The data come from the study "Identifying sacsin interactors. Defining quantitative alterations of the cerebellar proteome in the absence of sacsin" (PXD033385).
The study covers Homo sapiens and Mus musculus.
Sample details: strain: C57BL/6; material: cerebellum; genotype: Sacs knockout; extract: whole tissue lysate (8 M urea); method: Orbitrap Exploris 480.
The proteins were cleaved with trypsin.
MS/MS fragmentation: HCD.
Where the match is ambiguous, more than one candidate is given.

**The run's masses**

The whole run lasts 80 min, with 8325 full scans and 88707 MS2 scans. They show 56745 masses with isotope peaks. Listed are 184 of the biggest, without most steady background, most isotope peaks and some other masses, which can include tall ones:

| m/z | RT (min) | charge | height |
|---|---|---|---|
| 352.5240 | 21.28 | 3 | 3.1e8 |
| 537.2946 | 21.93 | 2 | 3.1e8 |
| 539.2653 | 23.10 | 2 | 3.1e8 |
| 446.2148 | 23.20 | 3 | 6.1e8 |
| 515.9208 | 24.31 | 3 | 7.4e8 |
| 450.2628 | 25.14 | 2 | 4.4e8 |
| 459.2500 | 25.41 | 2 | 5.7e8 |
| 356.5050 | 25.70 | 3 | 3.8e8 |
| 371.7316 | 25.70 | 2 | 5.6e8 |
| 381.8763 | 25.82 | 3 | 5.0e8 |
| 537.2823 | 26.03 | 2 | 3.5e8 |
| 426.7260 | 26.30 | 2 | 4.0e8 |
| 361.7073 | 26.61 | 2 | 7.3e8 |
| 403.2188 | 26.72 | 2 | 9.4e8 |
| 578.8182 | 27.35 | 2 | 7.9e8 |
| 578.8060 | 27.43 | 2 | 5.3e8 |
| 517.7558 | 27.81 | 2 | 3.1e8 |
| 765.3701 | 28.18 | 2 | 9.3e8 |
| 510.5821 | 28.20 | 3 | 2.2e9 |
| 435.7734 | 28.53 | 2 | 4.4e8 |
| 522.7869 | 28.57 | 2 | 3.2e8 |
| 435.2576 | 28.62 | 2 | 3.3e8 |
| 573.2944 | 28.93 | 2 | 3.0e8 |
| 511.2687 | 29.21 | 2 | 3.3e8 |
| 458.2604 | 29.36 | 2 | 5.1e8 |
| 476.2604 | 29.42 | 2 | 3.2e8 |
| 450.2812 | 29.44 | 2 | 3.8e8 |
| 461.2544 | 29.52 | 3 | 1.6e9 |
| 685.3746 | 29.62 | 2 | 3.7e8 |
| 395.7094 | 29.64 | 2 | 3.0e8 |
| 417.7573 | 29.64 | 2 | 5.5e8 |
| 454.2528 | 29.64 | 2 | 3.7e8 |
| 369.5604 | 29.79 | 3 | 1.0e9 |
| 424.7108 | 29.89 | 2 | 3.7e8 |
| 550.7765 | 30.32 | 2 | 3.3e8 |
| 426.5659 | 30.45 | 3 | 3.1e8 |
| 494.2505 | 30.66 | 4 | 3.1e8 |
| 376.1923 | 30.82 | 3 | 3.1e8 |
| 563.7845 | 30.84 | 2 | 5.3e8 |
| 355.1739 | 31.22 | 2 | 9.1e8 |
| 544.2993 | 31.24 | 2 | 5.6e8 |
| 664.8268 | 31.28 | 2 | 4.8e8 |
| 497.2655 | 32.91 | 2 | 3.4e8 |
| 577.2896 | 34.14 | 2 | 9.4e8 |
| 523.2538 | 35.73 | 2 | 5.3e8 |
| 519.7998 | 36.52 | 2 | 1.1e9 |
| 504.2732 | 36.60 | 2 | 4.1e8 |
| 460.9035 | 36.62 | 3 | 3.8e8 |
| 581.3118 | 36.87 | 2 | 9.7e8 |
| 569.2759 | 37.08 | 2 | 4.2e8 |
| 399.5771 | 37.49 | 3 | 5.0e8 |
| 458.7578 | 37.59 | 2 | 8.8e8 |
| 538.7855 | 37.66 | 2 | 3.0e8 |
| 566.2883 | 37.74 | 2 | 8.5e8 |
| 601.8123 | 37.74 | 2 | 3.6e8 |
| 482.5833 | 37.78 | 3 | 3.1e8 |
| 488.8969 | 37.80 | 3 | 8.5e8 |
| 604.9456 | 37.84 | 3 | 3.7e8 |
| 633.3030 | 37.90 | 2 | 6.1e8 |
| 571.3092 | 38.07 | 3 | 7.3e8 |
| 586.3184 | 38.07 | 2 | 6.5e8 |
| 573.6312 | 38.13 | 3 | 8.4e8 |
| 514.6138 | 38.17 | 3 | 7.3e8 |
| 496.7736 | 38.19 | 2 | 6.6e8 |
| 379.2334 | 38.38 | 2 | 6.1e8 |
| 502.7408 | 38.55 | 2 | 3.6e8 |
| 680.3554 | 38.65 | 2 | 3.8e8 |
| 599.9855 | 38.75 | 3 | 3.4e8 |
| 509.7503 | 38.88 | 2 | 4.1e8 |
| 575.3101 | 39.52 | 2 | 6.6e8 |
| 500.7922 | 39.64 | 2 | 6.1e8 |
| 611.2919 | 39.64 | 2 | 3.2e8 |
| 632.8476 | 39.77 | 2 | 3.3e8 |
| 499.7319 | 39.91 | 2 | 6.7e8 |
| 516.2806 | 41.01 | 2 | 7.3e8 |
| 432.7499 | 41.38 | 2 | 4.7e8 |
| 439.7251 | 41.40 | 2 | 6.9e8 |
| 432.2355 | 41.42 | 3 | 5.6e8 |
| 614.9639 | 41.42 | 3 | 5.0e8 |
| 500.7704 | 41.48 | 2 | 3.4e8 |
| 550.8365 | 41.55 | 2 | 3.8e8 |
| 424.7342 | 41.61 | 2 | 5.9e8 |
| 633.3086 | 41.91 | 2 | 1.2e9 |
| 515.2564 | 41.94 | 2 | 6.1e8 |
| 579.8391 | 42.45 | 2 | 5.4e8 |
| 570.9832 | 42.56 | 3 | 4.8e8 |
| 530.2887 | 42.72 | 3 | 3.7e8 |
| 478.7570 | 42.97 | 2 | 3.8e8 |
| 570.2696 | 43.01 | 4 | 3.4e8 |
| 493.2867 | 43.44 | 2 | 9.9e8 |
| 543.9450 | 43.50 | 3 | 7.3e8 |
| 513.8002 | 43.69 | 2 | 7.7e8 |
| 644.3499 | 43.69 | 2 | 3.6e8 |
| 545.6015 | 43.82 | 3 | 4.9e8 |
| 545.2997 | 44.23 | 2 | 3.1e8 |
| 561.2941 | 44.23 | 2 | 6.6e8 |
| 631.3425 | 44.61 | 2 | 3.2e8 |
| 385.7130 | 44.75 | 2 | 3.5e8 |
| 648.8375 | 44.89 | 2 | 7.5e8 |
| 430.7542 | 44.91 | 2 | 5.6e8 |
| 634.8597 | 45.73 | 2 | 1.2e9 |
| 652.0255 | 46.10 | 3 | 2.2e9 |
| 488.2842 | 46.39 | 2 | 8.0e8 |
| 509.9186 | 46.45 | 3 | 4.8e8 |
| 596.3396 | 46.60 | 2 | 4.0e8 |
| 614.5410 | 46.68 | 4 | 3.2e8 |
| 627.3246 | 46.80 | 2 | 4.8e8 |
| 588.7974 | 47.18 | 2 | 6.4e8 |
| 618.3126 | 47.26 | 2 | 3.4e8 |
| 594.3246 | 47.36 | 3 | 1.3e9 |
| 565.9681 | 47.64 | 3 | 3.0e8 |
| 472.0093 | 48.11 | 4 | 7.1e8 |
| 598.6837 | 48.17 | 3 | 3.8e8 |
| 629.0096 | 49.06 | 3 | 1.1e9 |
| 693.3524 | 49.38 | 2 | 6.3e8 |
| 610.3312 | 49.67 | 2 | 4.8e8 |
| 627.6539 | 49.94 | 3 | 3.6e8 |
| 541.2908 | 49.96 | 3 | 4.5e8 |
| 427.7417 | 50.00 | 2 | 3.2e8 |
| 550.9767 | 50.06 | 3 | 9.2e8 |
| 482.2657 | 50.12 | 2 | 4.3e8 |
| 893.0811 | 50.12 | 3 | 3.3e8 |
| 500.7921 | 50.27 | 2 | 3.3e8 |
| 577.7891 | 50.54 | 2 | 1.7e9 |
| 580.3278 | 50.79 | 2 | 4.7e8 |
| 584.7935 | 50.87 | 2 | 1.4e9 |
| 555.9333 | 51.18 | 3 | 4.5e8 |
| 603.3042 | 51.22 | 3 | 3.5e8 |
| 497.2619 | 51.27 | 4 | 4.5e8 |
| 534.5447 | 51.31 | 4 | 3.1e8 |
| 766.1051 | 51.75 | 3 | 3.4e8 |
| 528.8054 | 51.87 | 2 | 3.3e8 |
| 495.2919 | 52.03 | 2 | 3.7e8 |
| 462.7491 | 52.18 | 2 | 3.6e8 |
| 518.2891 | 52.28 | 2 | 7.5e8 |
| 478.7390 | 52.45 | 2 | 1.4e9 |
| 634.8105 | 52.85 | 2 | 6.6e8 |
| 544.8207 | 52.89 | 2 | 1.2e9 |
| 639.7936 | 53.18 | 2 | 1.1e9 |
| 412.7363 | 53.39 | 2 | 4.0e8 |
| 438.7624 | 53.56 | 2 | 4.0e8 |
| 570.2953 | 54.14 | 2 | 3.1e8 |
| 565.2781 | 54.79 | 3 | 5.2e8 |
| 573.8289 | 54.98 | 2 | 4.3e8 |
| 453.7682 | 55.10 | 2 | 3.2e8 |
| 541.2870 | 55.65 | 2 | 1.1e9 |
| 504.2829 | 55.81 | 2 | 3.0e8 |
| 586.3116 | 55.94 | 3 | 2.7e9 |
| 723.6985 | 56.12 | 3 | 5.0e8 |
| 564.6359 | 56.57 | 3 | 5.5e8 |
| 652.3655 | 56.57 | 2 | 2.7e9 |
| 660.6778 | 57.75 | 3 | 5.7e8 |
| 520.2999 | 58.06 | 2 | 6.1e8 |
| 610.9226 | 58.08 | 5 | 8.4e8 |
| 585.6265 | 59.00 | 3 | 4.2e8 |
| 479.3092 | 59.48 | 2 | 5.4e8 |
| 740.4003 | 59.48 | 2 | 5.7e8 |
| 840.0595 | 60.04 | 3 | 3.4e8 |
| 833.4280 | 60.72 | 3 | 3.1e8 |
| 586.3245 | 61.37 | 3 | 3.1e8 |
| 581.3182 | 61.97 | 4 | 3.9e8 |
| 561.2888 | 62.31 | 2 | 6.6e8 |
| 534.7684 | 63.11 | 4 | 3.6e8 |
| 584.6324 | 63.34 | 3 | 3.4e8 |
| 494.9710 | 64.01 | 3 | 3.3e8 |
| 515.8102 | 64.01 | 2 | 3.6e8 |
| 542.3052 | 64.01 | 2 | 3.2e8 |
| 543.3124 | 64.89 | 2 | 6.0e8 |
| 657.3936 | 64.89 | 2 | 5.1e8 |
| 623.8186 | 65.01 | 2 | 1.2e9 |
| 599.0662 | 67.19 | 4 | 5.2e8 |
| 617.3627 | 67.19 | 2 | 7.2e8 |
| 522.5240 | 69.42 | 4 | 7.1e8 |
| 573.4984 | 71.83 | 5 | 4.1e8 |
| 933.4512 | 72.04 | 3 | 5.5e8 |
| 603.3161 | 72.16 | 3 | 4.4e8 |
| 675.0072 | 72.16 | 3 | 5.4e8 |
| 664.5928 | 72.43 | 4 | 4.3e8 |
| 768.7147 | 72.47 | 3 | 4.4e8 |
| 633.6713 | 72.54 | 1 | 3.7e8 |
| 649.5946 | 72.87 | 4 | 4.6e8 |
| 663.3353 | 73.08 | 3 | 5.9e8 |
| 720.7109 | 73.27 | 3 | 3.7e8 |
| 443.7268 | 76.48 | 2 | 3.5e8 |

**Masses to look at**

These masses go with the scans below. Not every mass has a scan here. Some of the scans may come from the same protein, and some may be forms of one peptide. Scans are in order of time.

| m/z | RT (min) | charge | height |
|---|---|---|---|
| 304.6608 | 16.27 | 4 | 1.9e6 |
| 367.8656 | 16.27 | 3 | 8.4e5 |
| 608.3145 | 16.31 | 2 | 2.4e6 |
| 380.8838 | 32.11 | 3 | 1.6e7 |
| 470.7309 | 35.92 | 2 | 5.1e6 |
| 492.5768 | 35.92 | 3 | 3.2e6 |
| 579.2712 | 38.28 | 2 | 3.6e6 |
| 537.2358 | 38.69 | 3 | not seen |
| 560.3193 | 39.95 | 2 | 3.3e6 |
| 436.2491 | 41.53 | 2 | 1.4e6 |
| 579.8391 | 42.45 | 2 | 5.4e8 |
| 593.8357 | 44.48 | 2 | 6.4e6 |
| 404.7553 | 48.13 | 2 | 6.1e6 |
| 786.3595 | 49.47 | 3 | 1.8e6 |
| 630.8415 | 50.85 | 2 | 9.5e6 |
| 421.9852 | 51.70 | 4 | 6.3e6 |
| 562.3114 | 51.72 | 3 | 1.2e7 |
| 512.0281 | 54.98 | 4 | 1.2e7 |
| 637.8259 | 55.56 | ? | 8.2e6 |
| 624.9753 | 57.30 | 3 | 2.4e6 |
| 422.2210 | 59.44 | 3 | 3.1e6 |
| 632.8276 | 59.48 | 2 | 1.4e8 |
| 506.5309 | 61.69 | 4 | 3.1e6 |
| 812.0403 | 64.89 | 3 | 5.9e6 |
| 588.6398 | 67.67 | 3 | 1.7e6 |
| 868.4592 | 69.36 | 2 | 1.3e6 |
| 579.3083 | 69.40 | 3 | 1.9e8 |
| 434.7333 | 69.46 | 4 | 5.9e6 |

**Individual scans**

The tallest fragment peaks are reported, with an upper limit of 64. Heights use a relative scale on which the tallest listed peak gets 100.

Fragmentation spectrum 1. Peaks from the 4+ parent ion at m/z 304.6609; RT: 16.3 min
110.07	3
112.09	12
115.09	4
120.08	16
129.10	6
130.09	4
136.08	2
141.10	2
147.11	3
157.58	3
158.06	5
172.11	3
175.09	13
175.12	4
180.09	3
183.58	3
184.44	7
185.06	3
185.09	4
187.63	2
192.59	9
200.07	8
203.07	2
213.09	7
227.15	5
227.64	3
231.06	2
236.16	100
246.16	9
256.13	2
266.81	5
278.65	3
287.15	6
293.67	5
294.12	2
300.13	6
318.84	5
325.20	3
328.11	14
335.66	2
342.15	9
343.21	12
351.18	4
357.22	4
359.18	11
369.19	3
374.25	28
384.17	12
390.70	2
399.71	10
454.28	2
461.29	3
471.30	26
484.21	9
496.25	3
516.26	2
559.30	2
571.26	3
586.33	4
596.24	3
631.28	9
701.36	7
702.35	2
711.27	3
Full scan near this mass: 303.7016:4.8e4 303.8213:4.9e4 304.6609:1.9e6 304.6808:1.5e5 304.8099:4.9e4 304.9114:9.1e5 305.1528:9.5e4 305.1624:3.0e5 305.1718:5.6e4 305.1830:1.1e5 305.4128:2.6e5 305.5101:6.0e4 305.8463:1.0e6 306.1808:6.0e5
Fragment ions: 112.09 immonium R-NH3 | 120.08 immonium F | 129.10 y1-H2O | 130.09 y1-NH3 | 147.11 y1 | 185.09 internal-PD-CO | 187.63 y3++ | 203.07 internal-DD-CO | 213.09 internal-PD | 227.64 y4-NH3++ | 231.06 internal-DD | 236.16 y4++ | 266.81 y7+++ | 293.67 y5++ | 318.84 y8+++ | 325.20 internal-PAR | 328.11 internal-PDD | 351.18 y6++ | 357.22 y3-NH3 | 369.19 internal-RPD | 374.25 y3 | 390.70 y7-H2O++ | 399.71 y7++ | 471.30 y4 | 484.21 internal-RPDD | 516.26 internal-FRPD | 586.33 y5 | 701.36 y6
Peptide: NFRPDDPARK, probability 0.99
Protein: Dynamin-1 (Dnm1, P39053)

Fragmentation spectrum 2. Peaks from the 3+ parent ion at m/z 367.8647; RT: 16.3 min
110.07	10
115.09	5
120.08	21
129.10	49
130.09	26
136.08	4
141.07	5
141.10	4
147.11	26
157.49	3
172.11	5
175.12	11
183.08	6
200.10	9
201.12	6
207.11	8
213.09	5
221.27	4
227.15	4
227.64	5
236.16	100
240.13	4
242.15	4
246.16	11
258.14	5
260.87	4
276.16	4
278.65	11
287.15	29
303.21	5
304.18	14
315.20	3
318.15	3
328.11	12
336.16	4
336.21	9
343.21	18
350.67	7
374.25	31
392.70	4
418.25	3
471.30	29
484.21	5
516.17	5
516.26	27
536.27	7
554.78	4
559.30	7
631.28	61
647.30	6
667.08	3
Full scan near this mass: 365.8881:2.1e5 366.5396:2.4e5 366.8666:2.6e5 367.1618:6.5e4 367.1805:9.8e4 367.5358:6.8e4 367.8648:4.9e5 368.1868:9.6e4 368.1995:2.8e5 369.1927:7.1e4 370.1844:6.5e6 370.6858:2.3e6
Compared with scan 1, this peptide measures about 114.04 Da lighter. The two peak together, so the shorter may have broken off the longer in the ion source. Recurring here: that scan's y1, y3, y4 and y4++.
Fragment ions: 120.08 immonium F | 129.10 y1-H2O | 130.09 y1-NH3 | 147.11 y1 | 213.09 internal-PD | 227.64 y4-NH3++ | 236.16 y4++ | 287.15 b2-NH3 | 303.21 y2 | 304.18 b2 | 328.11 internal-PDD | 374.25 y3 | 471.30 y4 | 484.21 internal-RPDD | 516.26 b4 | 631.28 b5
Peptide: FRPDDPARK, probability 0.99
Protein: Dynamin-1 (Dnm1, P39053)

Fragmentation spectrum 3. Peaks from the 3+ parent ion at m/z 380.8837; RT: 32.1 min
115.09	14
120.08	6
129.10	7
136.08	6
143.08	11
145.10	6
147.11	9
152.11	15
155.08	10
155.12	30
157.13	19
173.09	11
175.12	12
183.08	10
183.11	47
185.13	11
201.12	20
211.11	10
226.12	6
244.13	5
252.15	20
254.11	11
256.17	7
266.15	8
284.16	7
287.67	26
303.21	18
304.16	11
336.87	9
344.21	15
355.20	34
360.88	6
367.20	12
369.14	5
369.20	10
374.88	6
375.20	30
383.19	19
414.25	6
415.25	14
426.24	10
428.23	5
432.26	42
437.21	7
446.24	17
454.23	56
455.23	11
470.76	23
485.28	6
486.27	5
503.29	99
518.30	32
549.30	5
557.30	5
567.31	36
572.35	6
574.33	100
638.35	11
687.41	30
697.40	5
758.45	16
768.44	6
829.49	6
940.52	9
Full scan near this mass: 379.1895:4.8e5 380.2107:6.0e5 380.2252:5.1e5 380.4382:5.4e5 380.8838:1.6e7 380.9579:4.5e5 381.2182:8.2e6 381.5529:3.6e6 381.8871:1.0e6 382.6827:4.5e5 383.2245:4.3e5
Fragment ions: 115.09 internal-AA-CO | 129.10 y1-H2O | 143.08 internal-AA | 145.10 internal-TA-CO | 147.11 y1 | 152.11 y2++ | 155.08 internal-TA-H2O | 157.13 internal-AL-CO | 173.09 internal-TA | 183.11 a2 | 185.13 internal-AL | 211.11 b2 | 226.12 internal-TAA-H2O | 244.13 internal-TAA | 252.15 y4++ | 256.17 internal-AAL | 284.16 a3 | 287.67 y5++ | 303.21 y2 | 344.21 y6++ | 355.20 a4 | 374.88 prec-H2O+++ | 383.19 b4 | 414.25 y3-H2O | 415.25 y8++ | 426.24 a5 | 428.23 internal-AAER | 432.26 y3 | 454.23 b5 | 485.28 y4-H2O | 486.27 y4-NH3 | 503.29 y4 | 549.30 b6-H2O | 557.30 y5-NH3 | 567.31 b6 | 574.33 y5 | 638.35 b7 | 687.41 y6 | 758.45 y7 | 829.49 y8
Peptide: D[Dehydrated]ITAALAAERK, probability 0.60; DIT[Dehydrated]AALAAERK, probability 0.30
Positional isomers that this scan does not fully resolve.
Protein: Dynamin-1 (Dnm1, P39053)

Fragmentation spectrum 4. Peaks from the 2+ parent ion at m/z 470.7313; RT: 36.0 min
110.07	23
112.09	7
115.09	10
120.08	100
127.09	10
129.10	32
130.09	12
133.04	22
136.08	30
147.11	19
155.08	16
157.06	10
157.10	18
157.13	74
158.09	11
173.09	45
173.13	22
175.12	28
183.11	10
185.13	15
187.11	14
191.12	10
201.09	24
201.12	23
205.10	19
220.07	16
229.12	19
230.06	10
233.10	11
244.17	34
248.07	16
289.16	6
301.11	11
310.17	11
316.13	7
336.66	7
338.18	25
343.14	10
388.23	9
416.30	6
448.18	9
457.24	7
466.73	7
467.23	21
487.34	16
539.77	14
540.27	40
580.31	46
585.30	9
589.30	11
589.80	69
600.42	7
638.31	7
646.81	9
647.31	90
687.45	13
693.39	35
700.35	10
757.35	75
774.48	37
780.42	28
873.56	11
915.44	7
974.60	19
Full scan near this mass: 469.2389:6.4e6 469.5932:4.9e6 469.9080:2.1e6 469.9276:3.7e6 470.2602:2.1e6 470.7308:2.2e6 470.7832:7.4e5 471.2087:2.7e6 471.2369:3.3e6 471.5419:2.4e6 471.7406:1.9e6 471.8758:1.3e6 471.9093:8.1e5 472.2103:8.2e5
Fragment ions: 112.09 immonium R-NH3 | 133.04 a1 | 136.08 immonium Y | 158.09 y1-NH3 | 175.12 y1 | 220.07 a2 | 230.06 b2-H2O | 248.07 b2 | 338.18 y2 | 343.14 b3-H2O | 467.23 y3 | 580.31 y4 | 693.39 y5 | 780.42 y6
Peptide: C[Carbamidomethyl]SILEYR, probability 0.99
Protein: Disintegrin and metalloproteinase domain-containing protein 23 (Adam23, Q9R1V7)
Likely interfering peptide: AETMTVSSLAIRK, charge 3, m/z 469.59; its peaks: 147.11 y1 | 201.09 b2 | 416.30 y3 | 600.42 y5 | 687.45 y6 | 774.48 y7 | 974.60 y9

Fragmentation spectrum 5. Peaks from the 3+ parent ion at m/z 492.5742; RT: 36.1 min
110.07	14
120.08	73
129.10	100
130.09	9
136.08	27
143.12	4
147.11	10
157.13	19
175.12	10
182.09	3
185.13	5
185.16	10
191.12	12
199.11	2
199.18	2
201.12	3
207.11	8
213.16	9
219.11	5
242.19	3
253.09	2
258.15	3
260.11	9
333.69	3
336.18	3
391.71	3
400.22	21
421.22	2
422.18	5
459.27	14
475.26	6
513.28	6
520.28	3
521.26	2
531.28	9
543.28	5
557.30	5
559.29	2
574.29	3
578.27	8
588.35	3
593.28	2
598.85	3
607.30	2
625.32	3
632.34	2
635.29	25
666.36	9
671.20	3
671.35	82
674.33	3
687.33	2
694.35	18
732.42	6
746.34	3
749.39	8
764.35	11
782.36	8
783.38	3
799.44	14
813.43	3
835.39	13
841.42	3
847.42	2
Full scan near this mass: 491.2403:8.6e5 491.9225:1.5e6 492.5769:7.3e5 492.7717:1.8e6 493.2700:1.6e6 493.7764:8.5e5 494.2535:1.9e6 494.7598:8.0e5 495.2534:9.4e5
Fragment ions: 120.08 immonium F | 136.08 immonium Y | 175.12 y1 | 421.22 b7++ | 422.18 y3 | 513.28 b5-H2O | 531.28 b5 | 578.27 y5 | 635.29 y6 | 666.36 a6 | 694.35 b6 | 764.35 y7-H2O | 782.36 y7 | 841.42 b7
Peptide: RSSLSYFGGVC[Carbamidomethyl]SR, probability 0.99
Protein: Disintegrin and metalloproteinase domain-containing protein 23 (Adam23, Q9R1V7)

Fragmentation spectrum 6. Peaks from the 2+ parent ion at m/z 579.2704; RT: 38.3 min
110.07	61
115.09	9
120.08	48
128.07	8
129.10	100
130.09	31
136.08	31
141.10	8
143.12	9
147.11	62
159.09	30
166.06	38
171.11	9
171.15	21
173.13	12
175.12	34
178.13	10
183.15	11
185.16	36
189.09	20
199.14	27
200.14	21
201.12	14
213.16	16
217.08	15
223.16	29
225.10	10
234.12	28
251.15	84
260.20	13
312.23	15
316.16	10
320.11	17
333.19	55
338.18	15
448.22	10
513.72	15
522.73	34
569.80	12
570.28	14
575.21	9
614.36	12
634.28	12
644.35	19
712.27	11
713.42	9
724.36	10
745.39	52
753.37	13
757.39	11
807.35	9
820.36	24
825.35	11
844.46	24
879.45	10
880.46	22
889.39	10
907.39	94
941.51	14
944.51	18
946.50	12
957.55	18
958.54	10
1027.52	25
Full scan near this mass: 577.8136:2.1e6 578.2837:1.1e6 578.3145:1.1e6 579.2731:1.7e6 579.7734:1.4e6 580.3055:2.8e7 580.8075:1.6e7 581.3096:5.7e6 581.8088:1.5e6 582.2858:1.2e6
Fragment ions: 110.07 immonium H | 129.10 y1-H2O | 130.09 y1-NH3 | 147.11 y1 | 159.09 immonium W | 223.16 a2 | 225.10 internal-HS | 251.15 b2 | 316.16 y2-NH3 | 333.19 y2 | 338.18 b3 | 448.22 y3 | 513.72 y8-H2O++ | 522.73 y8++ | 634.28 y5 | 820.36 y6 | 825.35 b7 | 907.39 y7
Peptide: LHSWADDWK, probability 0.99
Protein: 5'(3')-deoxyribonucleotidase, mitochondrial (Nt5m, Q8VCE6)

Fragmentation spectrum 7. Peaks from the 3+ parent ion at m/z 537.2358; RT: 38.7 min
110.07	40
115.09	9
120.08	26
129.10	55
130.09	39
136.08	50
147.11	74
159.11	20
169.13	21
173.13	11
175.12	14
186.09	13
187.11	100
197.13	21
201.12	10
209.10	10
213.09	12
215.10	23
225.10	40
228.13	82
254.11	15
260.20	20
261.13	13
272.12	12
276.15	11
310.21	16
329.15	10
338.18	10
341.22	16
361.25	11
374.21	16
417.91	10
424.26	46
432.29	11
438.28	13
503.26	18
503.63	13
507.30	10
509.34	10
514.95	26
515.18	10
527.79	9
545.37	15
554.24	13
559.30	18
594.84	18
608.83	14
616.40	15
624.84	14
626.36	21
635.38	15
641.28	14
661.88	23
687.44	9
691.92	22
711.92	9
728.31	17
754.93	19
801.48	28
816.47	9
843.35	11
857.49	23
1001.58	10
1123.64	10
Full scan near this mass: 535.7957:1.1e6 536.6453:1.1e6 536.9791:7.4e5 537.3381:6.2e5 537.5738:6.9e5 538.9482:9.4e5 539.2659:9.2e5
Fragment ions: 129.10 y1-H2O | 130.09 y1-NH3 | 136.08 immonium Y | 147.11 y1 | 197.13 b2-CH4SO | 261.13 b2 | 276.15 y2 | 310.21 b3-CH4SO | 374.21 b3 | 503.26 b4 | 554.24 y4 | 641.28 y5 | 728.31 y6 | 843.35 y7
Peptide: M[Oxidation]LLEYTDSSYDEK, probability 0.99
Protein: Glutathione S-transferase Mu 1 (Gstm1, P10649)

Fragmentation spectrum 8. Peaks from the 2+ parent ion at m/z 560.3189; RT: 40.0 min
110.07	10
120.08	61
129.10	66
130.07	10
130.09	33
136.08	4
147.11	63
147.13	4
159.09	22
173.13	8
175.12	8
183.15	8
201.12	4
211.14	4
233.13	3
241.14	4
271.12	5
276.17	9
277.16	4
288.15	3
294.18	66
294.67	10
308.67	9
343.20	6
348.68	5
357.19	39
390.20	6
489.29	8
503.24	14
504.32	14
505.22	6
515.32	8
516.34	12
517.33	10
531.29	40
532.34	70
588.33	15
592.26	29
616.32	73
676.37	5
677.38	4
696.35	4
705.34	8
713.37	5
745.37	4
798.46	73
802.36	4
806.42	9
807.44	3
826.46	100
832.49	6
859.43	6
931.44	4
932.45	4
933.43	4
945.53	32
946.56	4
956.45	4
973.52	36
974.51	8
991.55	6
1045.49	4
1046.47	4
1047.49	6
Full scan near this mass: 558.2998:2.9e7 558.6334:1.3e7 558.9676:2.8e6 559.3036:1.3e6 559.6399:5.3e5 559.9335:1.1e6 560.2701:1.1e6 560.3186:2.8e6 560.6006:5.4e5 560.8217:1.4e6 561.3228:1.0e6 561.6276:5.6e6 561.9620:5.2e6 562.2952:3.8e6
Fragment ions: 120.08 immonium F | 129.10 y1-H2O | 130.09 y1-NH3 | 147.11 y1 | 183.15 internal-LP-CO | 211.14 internal-LP | 271.12 b2-NH3 | 276.17 y2-H2O | 277.16 y2-NH3 | 288.15 b2 | 294.18 y2 | 308.67 b5++ | 348.68 b6-NH3++ | 357.19 b6++ | 503.24 b4 | 504.32 y4 | 588.33 a5 | 616.32 b5 | 696.35 b6-NH3 | 713.37 b6 | 798.46 a7 | 826.46 b7 | 832.49 y7 | 945.53 a8 | 973.52 b8
Peptide: MRTNLPIFK, probability 0.99
Protein: Sorting nexin-12 (Snx12, O70493)

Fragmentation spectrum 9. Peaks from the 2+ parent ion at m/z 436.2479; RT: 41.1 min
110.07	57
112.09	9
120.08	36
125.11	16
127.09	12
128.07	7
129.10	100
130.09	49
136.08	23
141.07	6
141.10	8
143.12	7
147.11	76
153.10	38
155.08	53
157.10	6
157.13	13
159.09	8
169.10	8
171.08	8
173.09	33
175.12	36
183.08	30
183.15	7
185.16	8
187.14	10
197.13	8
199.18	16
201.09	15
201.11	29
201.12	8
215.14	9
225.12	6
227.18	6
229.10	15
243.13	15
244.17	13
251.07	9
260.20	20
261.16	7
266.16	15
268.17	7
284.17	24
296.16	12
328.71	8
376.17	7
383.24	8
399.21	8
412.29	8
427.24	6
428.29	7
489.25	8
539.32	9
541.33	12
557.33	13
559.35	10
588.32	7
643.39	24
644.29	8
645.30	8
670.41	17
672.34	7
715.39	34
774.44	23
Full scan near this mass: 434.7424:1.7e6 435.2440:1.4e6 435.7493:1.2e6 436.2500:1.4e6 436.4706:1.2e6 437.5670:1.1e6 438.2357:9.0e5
Fragment ions: 110.07 immonium H | 120.08 immonium F | 129.10 y1-H2O | 130.09 y1-NH3 | 147.11 y1 | 201.11 a2 | 229.10 b2 | 266.16 y2-H2O | 284.17 y2 | 376.17 b3 | 383.24 y3 | 427.24 prec-H2O++ | 489.25 b4 | 588.32 b5 | 643.39 y5 | 774.44 y6
Peptide: PMFIVHK, probability 0.99
Protein: Prolyl endopeptidase (Prep, Q9QUR6)

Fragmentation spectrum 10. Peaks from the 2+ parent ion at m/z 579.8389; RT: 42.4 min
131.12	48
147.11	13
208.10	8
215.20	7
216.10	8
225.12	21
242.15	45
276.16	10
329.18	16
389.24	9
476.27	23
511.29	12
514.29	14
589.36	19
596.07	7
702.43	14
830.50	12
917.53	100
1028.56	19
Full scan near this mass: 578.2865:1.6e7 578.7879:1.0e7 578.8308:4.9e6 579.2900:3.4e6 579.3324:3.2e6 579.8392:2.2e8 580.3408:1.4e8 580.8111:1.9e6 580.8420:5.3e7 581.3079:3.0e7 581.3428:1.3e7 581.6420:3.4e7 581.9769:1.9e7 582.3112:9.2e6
Fragment ions: 147.11 y1 | 216.10 internal-QS | 225.12 b2-NH3 | 242.15 b2 | 276.16 y2 | 329.18 b3 | 389.24 y3 | 476.27 y4 | 514.29 y9-H2O++ | 589.36 y5 | 830.50 y7 | 917.53 y8 | 1028.56 y9-NH3
Peptide: LQSQLLSLEK, probability 0.50; LQSQLLSIEK, probability 0.50
Mass alone cannot separate the I and L versions.
Protein: Dynamin-1 (Dnm1, P39053) (or a close relative)

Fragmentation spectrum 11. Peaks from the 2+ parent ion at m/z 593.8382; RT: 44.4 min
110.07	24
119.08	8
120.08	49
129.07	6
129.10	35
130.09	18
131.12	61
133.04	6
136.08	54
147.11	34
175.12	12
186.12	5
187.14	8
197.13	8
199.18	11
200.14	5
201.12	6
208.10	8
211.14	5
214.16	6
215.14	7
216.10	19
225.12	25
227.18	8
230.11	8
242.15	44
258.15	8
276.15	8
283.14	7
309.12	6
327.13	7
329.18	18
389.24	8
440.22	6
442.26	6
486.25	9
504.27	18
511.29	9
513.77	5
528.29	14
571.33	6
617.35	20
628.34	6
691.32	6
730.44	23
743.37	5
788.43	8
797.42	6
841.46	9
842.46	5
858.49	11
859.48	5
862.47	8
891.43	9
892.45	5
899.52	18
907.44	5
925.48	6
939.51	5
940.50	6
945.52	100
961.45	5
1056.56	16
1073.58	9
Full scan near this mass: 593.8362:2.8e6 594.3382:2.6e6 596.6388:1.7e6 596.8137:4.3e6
Fragment ions: 129.10 y1-H2O | 130.09 y1-NH3 | 147.11 y1 | 199.18 internal-LL-CO | 214.16 a2 | 216.10 internal-QS | 225.12 b2-NH3 | 227.18 internal-LL | 242.15 b2 | 258.15 y2-H2O | 276.15 y2 | 329.18 b3 | 389.24 y3 | 440.22 b4-NH3 | 442.26 internal-SQLL | 504.27 y4 | 528.29 y9-H2O++ | 617.35 y5 | 730.44 y6 | 841.46 y7-NH3 | 858.49 y7 | 945.52 y8 | 1056.56 y9-NH3 | 1073.58 y9
Peptide: LQSQLLS[Formyl]LEK, probability 0.45; LQSQLLS[Formyl]IEK, probability 0.45
Mass alone cannot separate the I and L versions.
Protein: Dynamin-1 (Dnm1, P39053) (or a close relative)

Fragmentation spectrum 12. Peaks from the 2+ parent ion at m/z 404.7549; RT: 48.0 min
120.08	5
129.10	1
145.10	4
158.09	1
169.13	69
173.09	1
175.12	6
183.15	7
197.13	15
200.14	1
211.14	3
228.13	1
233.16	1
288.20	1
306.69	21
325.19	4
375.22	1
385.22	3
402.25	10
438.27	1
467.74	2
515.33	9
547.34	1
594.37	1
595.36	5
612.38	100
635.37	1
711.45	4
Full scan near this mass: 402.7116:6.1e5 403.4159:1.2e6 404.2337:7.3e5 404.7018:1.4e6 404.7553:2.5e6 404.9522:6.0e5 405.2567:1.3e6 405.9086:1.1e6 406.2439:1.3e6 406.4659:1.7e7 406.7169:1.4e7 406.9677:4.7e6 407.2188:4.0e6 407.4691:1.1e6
Fragment ions: 158.09 y1-NH3 | 169.13 a2 | 175.12 y1 | 183.15 internal-PI-CO | 197.13 b2 | 200.14 internal-IN-CO | 211.14 internal-PI | 228.13 internal-IN | 288.20 y2 | 306.69 y5++ | 325.19 internal-PIN | 385.22 y3-NH3 | 402.25 y3 | 438.27 internal-PINL | 515.33 y4 | 595.36 y5-NH3 | 612.38 y5 | 711.45 y6
Peptide: PVPINLR, probability 0.99
Protein: Dynamin-1 (Dnm1, P39053) (or a close relative)

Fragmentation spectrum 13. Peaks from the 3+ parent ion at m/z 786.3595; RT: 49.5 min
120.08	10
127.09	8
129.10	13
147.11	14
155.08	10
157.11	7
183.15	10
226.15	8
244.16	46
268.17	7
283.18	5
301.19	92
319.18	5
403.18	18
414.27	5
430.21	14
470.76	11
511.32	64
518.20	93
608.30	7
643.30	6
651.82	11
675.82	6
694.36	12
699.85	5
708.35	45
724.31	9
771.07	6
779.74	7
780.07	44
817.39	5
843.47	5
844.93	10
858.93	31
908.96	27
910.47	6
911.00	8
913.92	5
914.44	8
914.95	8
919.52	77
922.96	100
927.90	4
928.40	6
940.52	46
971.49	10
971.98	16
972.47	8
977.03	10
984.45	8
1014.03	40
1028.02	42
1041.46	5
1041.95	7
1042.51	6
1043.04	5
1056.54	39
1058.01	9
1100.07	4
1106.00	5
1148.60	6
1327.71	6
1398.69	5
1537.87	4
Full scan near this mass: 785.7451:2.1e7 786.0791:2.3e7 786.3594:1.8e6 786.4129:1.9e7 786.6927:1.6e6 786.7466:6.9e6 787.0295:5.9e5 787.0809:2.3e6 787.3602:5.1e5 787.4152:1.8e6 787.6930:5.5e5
Fragment ions: 120.08 immonium F | 129.10 y1-H2O | 147.11 y1 | 675.82 y10++ | 724.31 b6 | 817.39 y13++ | 914.44 y7-H2O | 927.90 b15++ | 928.40 b15++ iso1 | 984.45 b16++ | 1041.46 b17++ | 1106.00 b18++
Peptide: RYTMGDAPDFDRS[Formyl]QWLNEK, probability 0.35
Protein: Glutathione S-transferase Mu 1 (Gstm1, P10649), if the peptide is right

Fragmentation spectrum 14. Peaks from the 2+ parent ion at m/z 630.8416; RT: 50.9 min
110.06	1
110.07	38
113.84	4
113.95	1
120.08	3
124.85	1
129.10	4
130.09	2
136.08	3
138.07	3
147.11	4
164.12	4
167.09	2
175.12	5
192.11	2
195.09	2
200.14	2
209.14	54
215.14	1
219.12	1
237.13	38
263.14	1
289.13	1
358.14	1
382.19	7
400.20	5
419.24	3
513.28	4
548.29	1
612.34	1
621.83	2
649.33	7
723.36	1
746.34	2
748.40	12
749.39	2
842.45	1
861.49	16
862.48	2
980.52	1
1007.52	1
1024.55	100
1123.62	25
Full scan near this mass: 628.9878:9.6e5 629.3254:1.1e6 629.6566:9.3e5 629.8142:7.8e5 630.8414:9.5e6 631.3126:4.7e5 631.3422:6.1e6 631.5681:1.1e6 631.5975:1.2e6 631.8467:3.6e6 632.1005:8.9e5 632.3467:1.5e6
Fragment ions: 110.07 immonium H | 136.08 immonium Y | 175.12 y1 | 209.14 a2 | 237.13 b2 | 263.14 internal-VY | 289.13 y2-NH3 | 382.19 b3-H2O | 400.20 b3 | 419.24 y3 | 513.28 b4 | 548.29 y4 | 612.34 b5 | 621.83 prec-H2O++ | 649.33 y5 | 748.40 y6 | 861.49 y7 | 1007.52 y8-NH3 | 1024.55 y8 | 1123.62 y9
Peptide: HVYLVTELMR, probability 0.99
Protein: Ribosomal protein S6 kinase alpha-1 (Rps6ka1, P18653)

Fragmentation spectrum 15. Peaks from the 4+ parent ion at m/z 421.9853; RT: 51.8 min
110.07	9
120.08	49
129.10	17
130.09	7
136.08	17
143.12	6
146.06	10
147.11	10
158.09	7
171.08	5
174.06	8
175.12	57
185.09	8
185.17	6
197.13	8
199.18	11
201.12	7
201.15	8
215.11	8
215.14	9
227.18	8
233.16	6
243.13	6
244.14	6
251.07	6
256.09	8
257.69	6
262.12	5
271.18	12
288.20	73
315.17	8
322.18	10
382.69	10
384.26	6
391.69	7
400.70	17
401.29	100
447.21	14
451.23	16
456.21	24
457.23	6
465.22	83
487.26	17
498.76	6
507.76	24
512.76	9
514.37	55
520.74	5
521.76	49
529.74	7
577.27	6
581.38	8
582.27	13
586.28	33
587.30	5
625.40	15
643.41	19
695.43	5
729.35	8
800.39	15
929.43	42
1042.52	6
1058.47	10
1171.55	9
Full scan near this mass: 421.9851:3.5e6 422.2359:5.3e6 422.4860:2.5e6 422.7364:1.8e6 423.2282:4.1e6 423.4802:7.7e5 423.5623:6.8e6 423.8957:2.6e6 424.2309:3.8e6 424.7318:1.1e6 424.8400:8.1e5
Fragment ions: 158.09 y1-NH3 | 175.12 y1 | 185.09 internal-PS | 199.18 internal-IL-CO | 201.15 y3++ | 215.14 internal-EI-CO | 227.18 internal-IL | 243.13 internal-EI | 244.14 b4++ | 257.69 y4++ | 271.18 y2-NH3 | 288.20 y2 | 384.26 y3-NH3 | 391.69 b7-H2O++ | 400.70 b7++ | 401.29 y3 | 456.21 b8-H2O++ | 465.22 b8++ | 487.26 b4 | 512.76 b9-H2O++ | 514.37 y4 | 521.76 b9++ | 577.27 b10-H2O++ | 586.28 b10++ | 625.40 y5-H2O | 643.41 y5 | 800.39 b7 | 929.43 b8 | 1042.52 b9 | 1171.55 b10
Peptide: SKRDPSEEIEILLR, probability 0.99
Protein: Ribosomal protein S6 kinase alpha-1 (Rps6ka1, P18653) (or a close relative)

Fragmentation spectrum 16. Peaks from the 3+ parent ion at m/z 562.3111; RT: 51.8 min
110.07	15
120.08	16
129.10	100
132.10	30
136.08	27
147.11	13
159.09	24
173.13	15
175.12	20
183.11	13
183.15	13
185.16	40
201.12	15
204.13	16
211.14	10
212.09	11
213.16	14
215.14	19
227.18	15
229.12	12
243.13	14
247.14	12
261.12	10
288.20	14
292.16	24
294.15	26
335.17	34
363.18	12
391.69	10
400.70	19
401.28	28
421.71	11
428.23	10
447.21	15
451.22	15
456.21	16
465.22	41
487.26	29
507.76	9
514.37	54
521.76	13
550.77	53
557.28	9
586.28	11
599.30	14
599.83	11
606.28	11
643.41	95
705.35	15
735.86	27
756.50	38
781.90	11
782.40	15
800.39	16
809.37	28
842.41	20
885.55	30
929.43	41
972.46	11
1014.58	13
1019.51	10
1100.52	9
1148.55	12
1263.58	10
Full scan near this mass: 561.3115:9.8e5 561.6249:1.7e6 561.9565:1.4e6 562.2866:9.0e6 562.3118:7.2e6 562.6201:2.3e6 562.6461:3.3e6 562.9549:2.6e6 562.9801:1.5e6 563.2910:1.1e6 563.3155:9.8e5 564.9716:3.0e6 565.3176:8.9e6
Same neutral mass as scan 15, at another charge and at about the same time. The peaks in common include that scan's b8++, b9++, b10++, y1, y2, y3, y4 and y5.
Fragment ions: 175.12 y1 | 288.20 y2 | 391.69 b7-H2O++ | 400.70 b7++ | 401.28 y3 | 456.21 b8-H2O++ | 465.22 b8++ | 487.26 b4 | 514.37 y4 | 521.76 b9++ | 586.28 b10++ | 643.41 y5 | 756.50 y6 | 800.39 b7 | 885.55 y7 | 929.43 b8 | 1014.58 y8
Peptide: SKRDPSEEIEILLR, probability 0.99
Protein: Ribosomal protein S6 kinase alpha-1 (Rps6ka1, P18653) (or a close relative)

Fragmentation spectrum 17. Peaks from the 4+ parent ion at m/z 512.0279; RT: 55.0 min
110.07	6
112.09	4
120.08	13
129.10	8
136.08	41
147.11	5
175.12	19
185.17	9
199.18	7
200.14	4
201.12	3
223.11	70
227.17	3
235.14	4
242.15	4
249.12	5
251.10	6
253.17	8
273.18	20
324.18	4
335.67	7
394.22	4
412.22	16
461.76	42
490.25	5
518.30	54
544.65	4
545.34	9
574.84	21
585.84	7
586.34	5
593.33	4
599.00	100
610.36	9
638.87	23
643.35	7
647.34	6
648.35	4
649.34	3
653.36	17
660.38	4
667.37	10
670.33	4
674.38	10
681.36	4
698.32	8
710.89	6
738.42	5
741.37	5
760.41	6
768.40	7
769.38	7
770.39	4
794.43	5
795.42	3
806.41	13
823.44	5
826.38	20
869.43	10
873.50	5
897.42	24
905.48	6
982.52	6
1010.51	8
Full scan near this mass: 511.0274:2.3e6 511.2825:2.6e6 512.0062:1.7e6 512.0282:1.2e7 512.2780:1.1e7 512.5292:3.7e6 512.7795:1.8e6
Fragment ions: 112.09 immonium R-NH3 | 136.08 immonium Y | 175.12 y1 | 199.18 internal-LL-CO | 223.11 a2 | 227.17 internal-LL | 242.15 internal-GAL | 251.10 b2 | 273.18 y4++ | 412.22 y6++ | 461.76 y7++ | 518.30 y8++ | 544.65 y15+++ | 545.34 y4 | 574.84 y9++ | 599.00 y16+++ | 610.36 y10++ | 638.87 y11++ | 643.35 y5-NH3 | 653.36 y17+++ | 660.38 y5 | 670.33 a6 | 674.38 y12++ | 698.32 b6 | 738.42 y14++ | 806.41 y6-NH3 | 823.44 y6 | 826.38 b8 | 869.43 a9 | 897.42 b9 | 905.48 y7-NH3 | 1010.51 b10
Peptide: SYYRGAAGALLVYDITRR, probability 0.99
Protein: Ras-related protein Rab-2A (Rab2a, P53994) (or a close relative)

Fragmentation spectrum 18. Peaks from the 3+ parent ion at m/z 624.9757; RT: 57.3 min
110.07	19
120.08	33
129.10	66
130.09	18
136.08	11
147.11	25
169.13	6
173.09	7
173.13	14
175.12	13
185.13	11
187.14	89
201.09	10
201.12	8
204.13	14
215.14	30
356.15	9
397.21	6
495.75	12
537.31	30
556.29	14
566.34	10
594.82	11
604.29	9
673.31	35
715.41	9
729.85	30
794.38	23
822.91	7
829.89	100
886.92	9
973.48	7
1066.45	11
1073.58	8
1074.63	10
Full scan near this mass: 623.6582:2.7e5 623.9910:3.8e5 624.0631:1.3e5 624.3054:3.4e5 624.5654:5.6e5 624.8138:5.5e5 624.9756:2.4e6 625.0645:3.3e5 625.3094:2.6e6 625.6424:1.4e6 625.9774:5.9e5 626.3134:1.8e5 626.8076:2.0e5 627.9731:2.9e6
Fragment ions: 120.08 immonium F | 136.08 immonium Y | 173.09 internal-AE-CO | 175.12 y1 | 185.13 internal-LA | 187.14 a2 | 201.09 internal-AE | 215.14 b2 | 356.15 internal-PEE | 397.21 b4-H2O | 495.75 y7++ | 556.29 y4 | 673.31 y10++ | 729.85 y11++ | 794.38 y12++ | 829.89 y13++
Peptide: TLAELPEEYRDFYAR, probability 0.99
Protein: tRNA wybutosine-synthesizing protein 5 (Tyw5, A2RSX7)

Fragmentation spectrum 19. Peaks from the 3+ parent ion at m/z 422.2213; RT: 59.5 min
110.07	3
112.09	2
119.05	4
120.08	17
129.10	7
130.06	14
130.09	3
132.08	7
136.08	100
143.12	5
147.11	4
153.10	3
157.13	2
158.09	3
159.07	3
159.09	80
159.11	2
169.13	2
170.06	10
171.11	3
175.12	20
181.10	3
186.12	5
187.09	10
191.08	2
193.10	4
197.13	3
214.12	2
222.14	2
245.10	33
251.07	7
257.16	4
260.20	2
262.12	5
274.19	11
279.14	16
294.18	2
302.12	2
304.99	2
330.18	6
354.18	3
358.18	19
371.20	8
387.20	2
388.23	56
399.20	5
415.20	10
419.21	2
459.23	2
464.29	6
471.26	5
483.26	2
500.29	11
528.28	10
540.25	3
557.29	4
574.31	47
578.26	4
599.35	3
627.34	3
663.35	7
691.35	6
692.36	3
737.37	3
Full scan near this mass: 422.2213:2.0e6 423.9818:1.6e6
Fragment ions: 112.09 immonium R-NH3 | 136.08 immonium Y | 143.12 internal-LG-CO | 158.09 y1-NH3 | 159.09 immonium W | 171.11 internal-LG | 175.12 y1 | 181.10 b2-CH4SO | 245.10 b2 | 257.16 y2-NH3 | 274.19 y2 | 279.14 y4-NH3++ | 294.18 b3-CH4SO | 330.18 a3 | 358.18 b3 | 371.20 y3-NH3 | 388.23 y3 | 464.29 b5-CH4SO | 471.26 b4 | 500.29 a5 | 528.28 b5 | 557.29 y4-NH3 | 574.31 y4 | 663.35 a6 | 691.35 b6 | 737.37 y5
Peptide: PM[Oxidation]ILGYWNVR, probability 0.99
Protein: Glutathione S-transferase Mu 1 (Gstm1, P10649)

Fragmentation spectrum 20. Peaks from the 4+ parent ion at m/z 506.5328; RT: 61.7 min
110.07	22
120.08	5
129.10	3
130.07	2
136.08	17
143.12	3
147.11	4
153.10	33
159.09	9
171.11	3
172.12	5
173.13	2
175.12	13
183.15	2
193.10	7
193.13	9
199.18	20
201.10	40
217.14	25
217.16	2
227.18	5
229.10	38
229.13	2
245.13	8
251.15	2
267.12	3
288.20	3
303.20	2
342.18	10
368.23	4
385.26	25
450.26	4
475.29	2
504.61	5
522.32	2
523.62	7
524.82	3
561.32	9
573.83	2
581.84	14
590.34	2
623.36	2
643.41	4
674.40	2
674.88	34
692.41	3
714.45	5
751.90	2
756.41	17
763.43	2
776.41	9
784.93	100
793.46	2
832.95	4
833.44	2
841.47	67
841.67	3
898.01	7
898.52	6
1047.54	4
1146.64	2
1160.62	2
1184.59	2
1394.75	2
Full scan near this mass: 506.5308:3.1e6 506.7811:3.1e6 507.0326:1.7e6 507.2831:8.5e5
Fragment ions: 110.07 immonium H | 136.08 immonium Y | 143.12 internal-LG-CO | 159.09 immonium W | 171.11 internal-LG | 175.12 y1 | 193.13 y3++ | 199.18 internal-IL-CO | 201.10 a2 | 217.14 internal-MI-CO | 227.18 internal-IL | 229.10 b2 | 245.13 internal-MI | 288.20 y2 | 342.18 b3 | 368.23 y3-NH3 | 385.26 y3 | 450.26 y11+++ | 475.29 y8++ | 504.61 y12+++ | 522.32 y4 | 523.62 y13+++ | 524.82 y9++ | 561.32 y14+++ | 581.84 y10++ | 623.36 y5 | 674.88 y11++ | 756.41 y12++ | 776.41 y13-NH3++ | 784.93 y13++ | 793.46 y7 | 832.95 y14-NH3++ | 841.47 y14++ | 898.01 y15++
Peptide: PMILGYWNVRGLTHPIR, probability 0.99
Protein: Glutathione S-transferase Mu 1 (Gstm1, P10649)

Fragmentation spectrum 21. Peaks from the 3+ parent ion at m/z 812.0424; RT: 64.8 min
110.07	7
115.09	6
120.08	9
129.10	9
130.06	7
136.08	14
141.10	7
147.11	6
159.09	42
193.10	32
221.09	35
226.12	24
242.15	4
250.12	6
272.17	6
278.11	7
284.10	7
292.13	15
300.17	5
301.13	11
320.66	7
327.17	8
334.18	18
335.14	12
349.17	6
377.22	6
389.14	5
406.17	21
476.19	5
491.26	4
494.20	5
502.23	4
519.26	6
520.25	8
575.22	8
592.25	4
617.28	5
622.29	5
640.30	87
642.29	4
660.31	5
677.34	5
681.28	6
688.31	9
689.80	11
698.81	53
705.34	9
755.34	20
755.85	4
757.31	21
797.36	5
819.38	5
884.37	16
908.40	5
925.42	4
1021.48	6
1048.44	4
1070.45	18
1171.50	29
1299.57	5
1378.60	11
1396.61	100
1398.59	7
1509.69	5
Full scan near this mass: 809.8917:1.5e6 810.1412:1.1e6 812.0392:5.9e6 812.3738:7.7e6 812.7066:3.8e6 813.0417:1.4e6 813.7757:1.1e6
Fragment ions: 110.07 immonium H | 129.10 y1-H2O | 136.08 immonium Y | 147.11 y1 | 159.09 immonium W | 193.10 a2 | 221.09 b2 | 226.12 internal-PQ | 242.15 internal-GAI | 250.12 internal-NY-CO | 272.17 internal-IW-CO | 278.11 internal-NY | 292.13 internal-YGA | 300.17 internal-IW | 301.13 internal-WN | 320.66 y6++ | 327.17 internal-PQT | 334.18 b3 | 335.14 internal-NYG | 349.17 y3 | 406.17 internal-NYGA | 494.20 internal-PGHSD | 520.25 b4 | 617.28 b5-NH3 | 622.29 y6-H2O | 640.30 y6 | 642.29 internal-PQTWE | 689.80 y12-H2O++ | 698.81 y12++ | 755.34 y7 | 757.31 internal-PQTWED | 797.36 b6 | 819.38 y15++ | 884.37 y8 | 908.40 b8-NH3 | 925.42 b8 | 1021.48 b9-NH3 | 1070.45 y9 | 1171.50 y10 | 1299.57 y11 | 1378.60 y12-H2O | 1396.61 y12 | 1509.69 y13
Peptide: GYIWNYGAIPQTWEDPGHSDK, probability 0.99
Protein: Inorganic pyrophosphatase (Ppa1, Q9D819)

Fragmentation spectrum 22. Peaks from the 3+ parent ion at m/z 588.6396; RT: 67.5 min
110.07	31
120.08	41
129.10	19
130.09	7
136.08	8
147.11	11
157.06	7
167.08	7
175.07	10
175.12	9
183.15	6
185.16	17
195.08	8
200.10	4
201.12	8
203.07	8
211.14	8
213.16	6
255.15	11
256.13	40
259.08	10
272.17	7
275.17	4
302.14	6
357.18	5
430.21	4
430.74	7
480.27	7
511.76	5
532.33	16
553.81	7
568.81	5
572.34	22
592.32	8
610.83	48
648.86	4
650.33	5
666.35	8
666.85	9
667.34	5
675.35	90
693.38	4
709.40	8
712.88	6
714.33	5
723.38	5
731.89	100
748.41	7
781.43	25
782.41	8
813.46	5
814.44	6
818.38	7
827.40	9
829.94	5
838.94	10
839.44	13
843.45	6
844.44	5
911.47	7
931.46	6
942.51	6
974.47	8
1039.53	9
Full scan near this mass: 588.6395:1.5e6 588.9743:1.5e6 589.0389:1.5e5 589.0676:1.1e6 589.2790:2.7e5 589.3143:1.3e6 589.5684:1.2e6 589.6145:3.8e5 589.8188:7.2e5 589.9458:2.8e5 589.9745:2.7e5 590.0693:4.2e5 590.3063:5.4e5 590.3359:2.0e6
Fragment ions: 120.08 immonium F | 175.07 a2 | 175.12 y1 | 183.15 internal-LP-CO | 185.16 internal-VL-CO | 203.07 b2 | 211.14 internal-LP | 213.16 internal-VL | 255.15 y2-NH3 | 272.17 y2 | 302.14 b3 | 357.18 internal-LEN | 430.74 y7++ | 480.27 y8++ | 532.33 y4 | 553.81 y9++ | 610.83 y10++ | 666.35 y11-H2O++ | 666.85 y11-NH3++ | 675.35 y11++ | 723.38 y12-NH3++ | 731.89 y12++ | 781.43 y13++ | 829.94 y14-H2O++ | 838.94 y14++ | 839.44 y14++ iso1 | 843.45 y7-NH3 | 942.51 y8-NH3
Peptide: SS[Formyl]VLENFVGRDFLPR, probability 0.70; S[Formyl]SVLENFVGRDFLPR, probability 0.20
Positional isomers that this scan does not fully resolve.
Protein: Dynamin-1 (Dnm1, P39053) (or a close relative)

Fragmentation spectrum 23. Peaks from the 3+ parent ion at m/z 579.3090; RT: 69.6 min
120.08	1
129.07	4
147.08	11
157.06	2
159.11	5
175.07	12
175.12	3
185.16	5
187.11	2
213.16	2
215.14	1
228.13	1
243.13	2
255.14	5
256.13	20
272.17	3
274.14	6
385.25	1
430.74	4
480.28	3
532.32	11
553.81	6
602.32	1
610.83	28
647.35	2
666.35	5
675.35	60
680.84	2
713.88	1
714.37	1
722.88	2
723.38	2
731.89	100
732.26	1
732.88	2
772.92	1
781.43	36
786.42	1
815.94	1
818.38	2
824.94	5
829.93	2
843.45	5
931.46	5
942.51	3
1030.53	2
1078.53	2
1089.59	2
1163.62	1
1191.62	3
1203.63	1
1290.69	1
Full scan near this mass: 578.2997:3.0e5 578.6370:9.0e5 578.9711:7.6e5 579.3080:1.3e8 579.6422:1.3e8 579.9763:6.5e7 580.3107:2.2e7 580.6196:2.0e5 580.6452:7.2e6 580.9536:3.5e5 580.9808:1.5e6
Fragment ions: 120.08 immonium F | 147.08 a2 | 157.06 b2-H2O | 159.11 internal-SV-CO | 175.07 b2 | 175.12 y1 | 185.16 internal-VL-CO | 187.11 internal-SV | 213.16 internal-VL | 215.14 internal-LE-CO | 243.13 internal-LE | 255.14 y2-NH3 | 256.13 b3-H2O | 272.17 y2 | 274.14 b3 | 385.25 y3 | 430.74 y7++ | 480.28 y8++ | 532.32 y4 | 553.81 y9++ | 602.32 y10-NH3++ | 610.83 y10++ | 647.35 y5 | 666.35 y11-H2O++ | 675.35 y11++ | 722.88 y12-H2O++ | 723.38 y12-NH3++ | 731.89 y12++ | 772.92 y13-NH3++ | 781.43 y13++ | 786.42 y6-NH3 | 815.94 y14-H2O++ | 824.94 y14++ | 843.45 y7-NH3 | 942.51 y8-NH3 | 1203.63 y10-NH3
Peptide: SSVLENFVGRDFLPR, probability 0.99
Protein: Dynamin-1 (Dnm1, P39053) (or a close relative)

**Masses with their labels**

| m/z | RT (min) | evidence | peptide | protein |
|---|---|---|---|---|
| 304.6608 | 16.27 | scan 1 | NFRPDDPARK | Dnm1 |
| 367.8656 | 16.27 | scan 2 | FRPDDPARK | Dnm1 |
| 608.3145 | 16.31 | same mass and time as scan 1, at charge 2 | NFRPDDPARK | Dnm1 |
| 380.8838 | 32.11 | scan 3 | D[Dehydrated]ITAALAAERK (site uncertain) | Dnm1 |
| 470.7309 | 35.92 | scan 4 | C[Carbamidomethyl]SILEYR | Adam23 |
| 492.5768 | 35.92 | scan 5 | RSSLSYFGGVC[Carbamidomethyl]SR | Adam23 |
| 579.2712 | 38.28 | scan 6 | LHSWADDWK | Nt5m |
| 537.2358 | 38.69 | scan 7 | M[Oxidation]LLEYTDSSYDEK | Gstm1 |
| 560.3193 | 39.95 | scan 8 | MRTNLPIFK | Snx12 |
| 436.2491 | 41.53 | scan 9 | PMFIVHK | Prep |
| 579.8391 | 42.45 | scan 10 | LQSQLLSLEK (I or L uncertain) | Dnm1 (or a close relative) |
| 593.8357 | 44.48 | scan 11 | LQSQLLS[Formyl]LEK (I or L uncertain) | Dnm1 (or a close relative) |
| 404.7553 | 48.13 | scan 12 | PVPINLR | Dnm1 (or a close relative) |
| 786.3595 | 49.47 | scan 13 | RYTMGDAPDFDRS[Formyl]QWLNEK (only a guess) | Gstm1, if the peptide is right |
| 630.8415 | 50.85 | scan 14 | HVYLVTELMR | Rps6ka1 |
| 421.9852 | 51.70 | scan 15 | SKRDPSEEIEILLR | Rps6ka1 (or a close relative) |
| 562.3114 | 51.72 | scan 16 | SKRDPSEEIEILLR | Rps6ka1 (or a close relative) |
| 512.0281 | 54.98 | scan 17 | SYYRGAAGALLVYDITRR | Rab2a (or a close relative) |
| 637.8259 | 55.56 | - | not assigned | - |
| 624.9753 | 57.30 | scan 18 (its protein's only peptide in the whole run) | TLAELPEEYRDFYAR | Tyw5 (rests on one peptide) |
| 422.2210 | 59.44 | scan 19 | PM[Oxidation]ILGYWNVR | Gstm1 |
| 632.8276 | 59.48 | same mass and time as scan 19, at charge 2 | PM[Oxidation]ILGYWNVR | Gstm1 |
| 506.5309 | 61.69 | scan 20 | PMILGYWNVRGLTHPIR | Gstm1 |
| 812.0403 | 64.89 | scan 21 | GYIWNYGAIPQTWEDPGHSDK | Ppa1 |
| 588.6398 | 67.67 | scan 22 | SS[Formyl]VLENFVGRDFLPR (site uncertain) | Dnm1 (or a close relative) |
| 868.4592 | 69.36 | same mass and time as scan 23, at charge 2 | SSVLENFVGRDFLPR | Dnm1 (or a close relative) |
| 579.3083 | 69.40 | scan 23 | SSVLENFVGRDFLPR | Dnm1 (or a close relative) |
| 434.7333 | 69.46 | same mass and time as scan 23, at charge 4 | SSVLENFVGRDFLPR | Dnm1 (or a close relative) |

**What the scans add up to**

- Scans 1, 2, 3, 10, 11, 12, 22 and 23: 6 peptides of Dynamin-1 (Dnm1, P39053). These scans cover residues 45-59, 117-123, 247-257, 300-309 and 316-325 of its 867 residues. 3 of the peptides could also come from a close relative.
- Scans 4 and 5: 2 peptides of Disintegrin and metalloproteinase domain-containing protein 23 (Adam23, Q9R1V7). These scans cover residues 395-407 and 472-478 of its 829 residues.
- Scans 7, 19 and 20: 3 peptides of Glutathione S-transferase Mu 1 (Gstm1, P10649). These scans cover residues 2-31 of its 218 residues. Scan 13 may belong here too.
- Scans 14, 15 and 16: 2 peptides of Ribosomal protein S6 kinase alpha-1 (Rps6ka1, P18653). These scans cover residues 441-454 and 473-482 of its 724 residues. 1 of the peptides could also come from a close relative.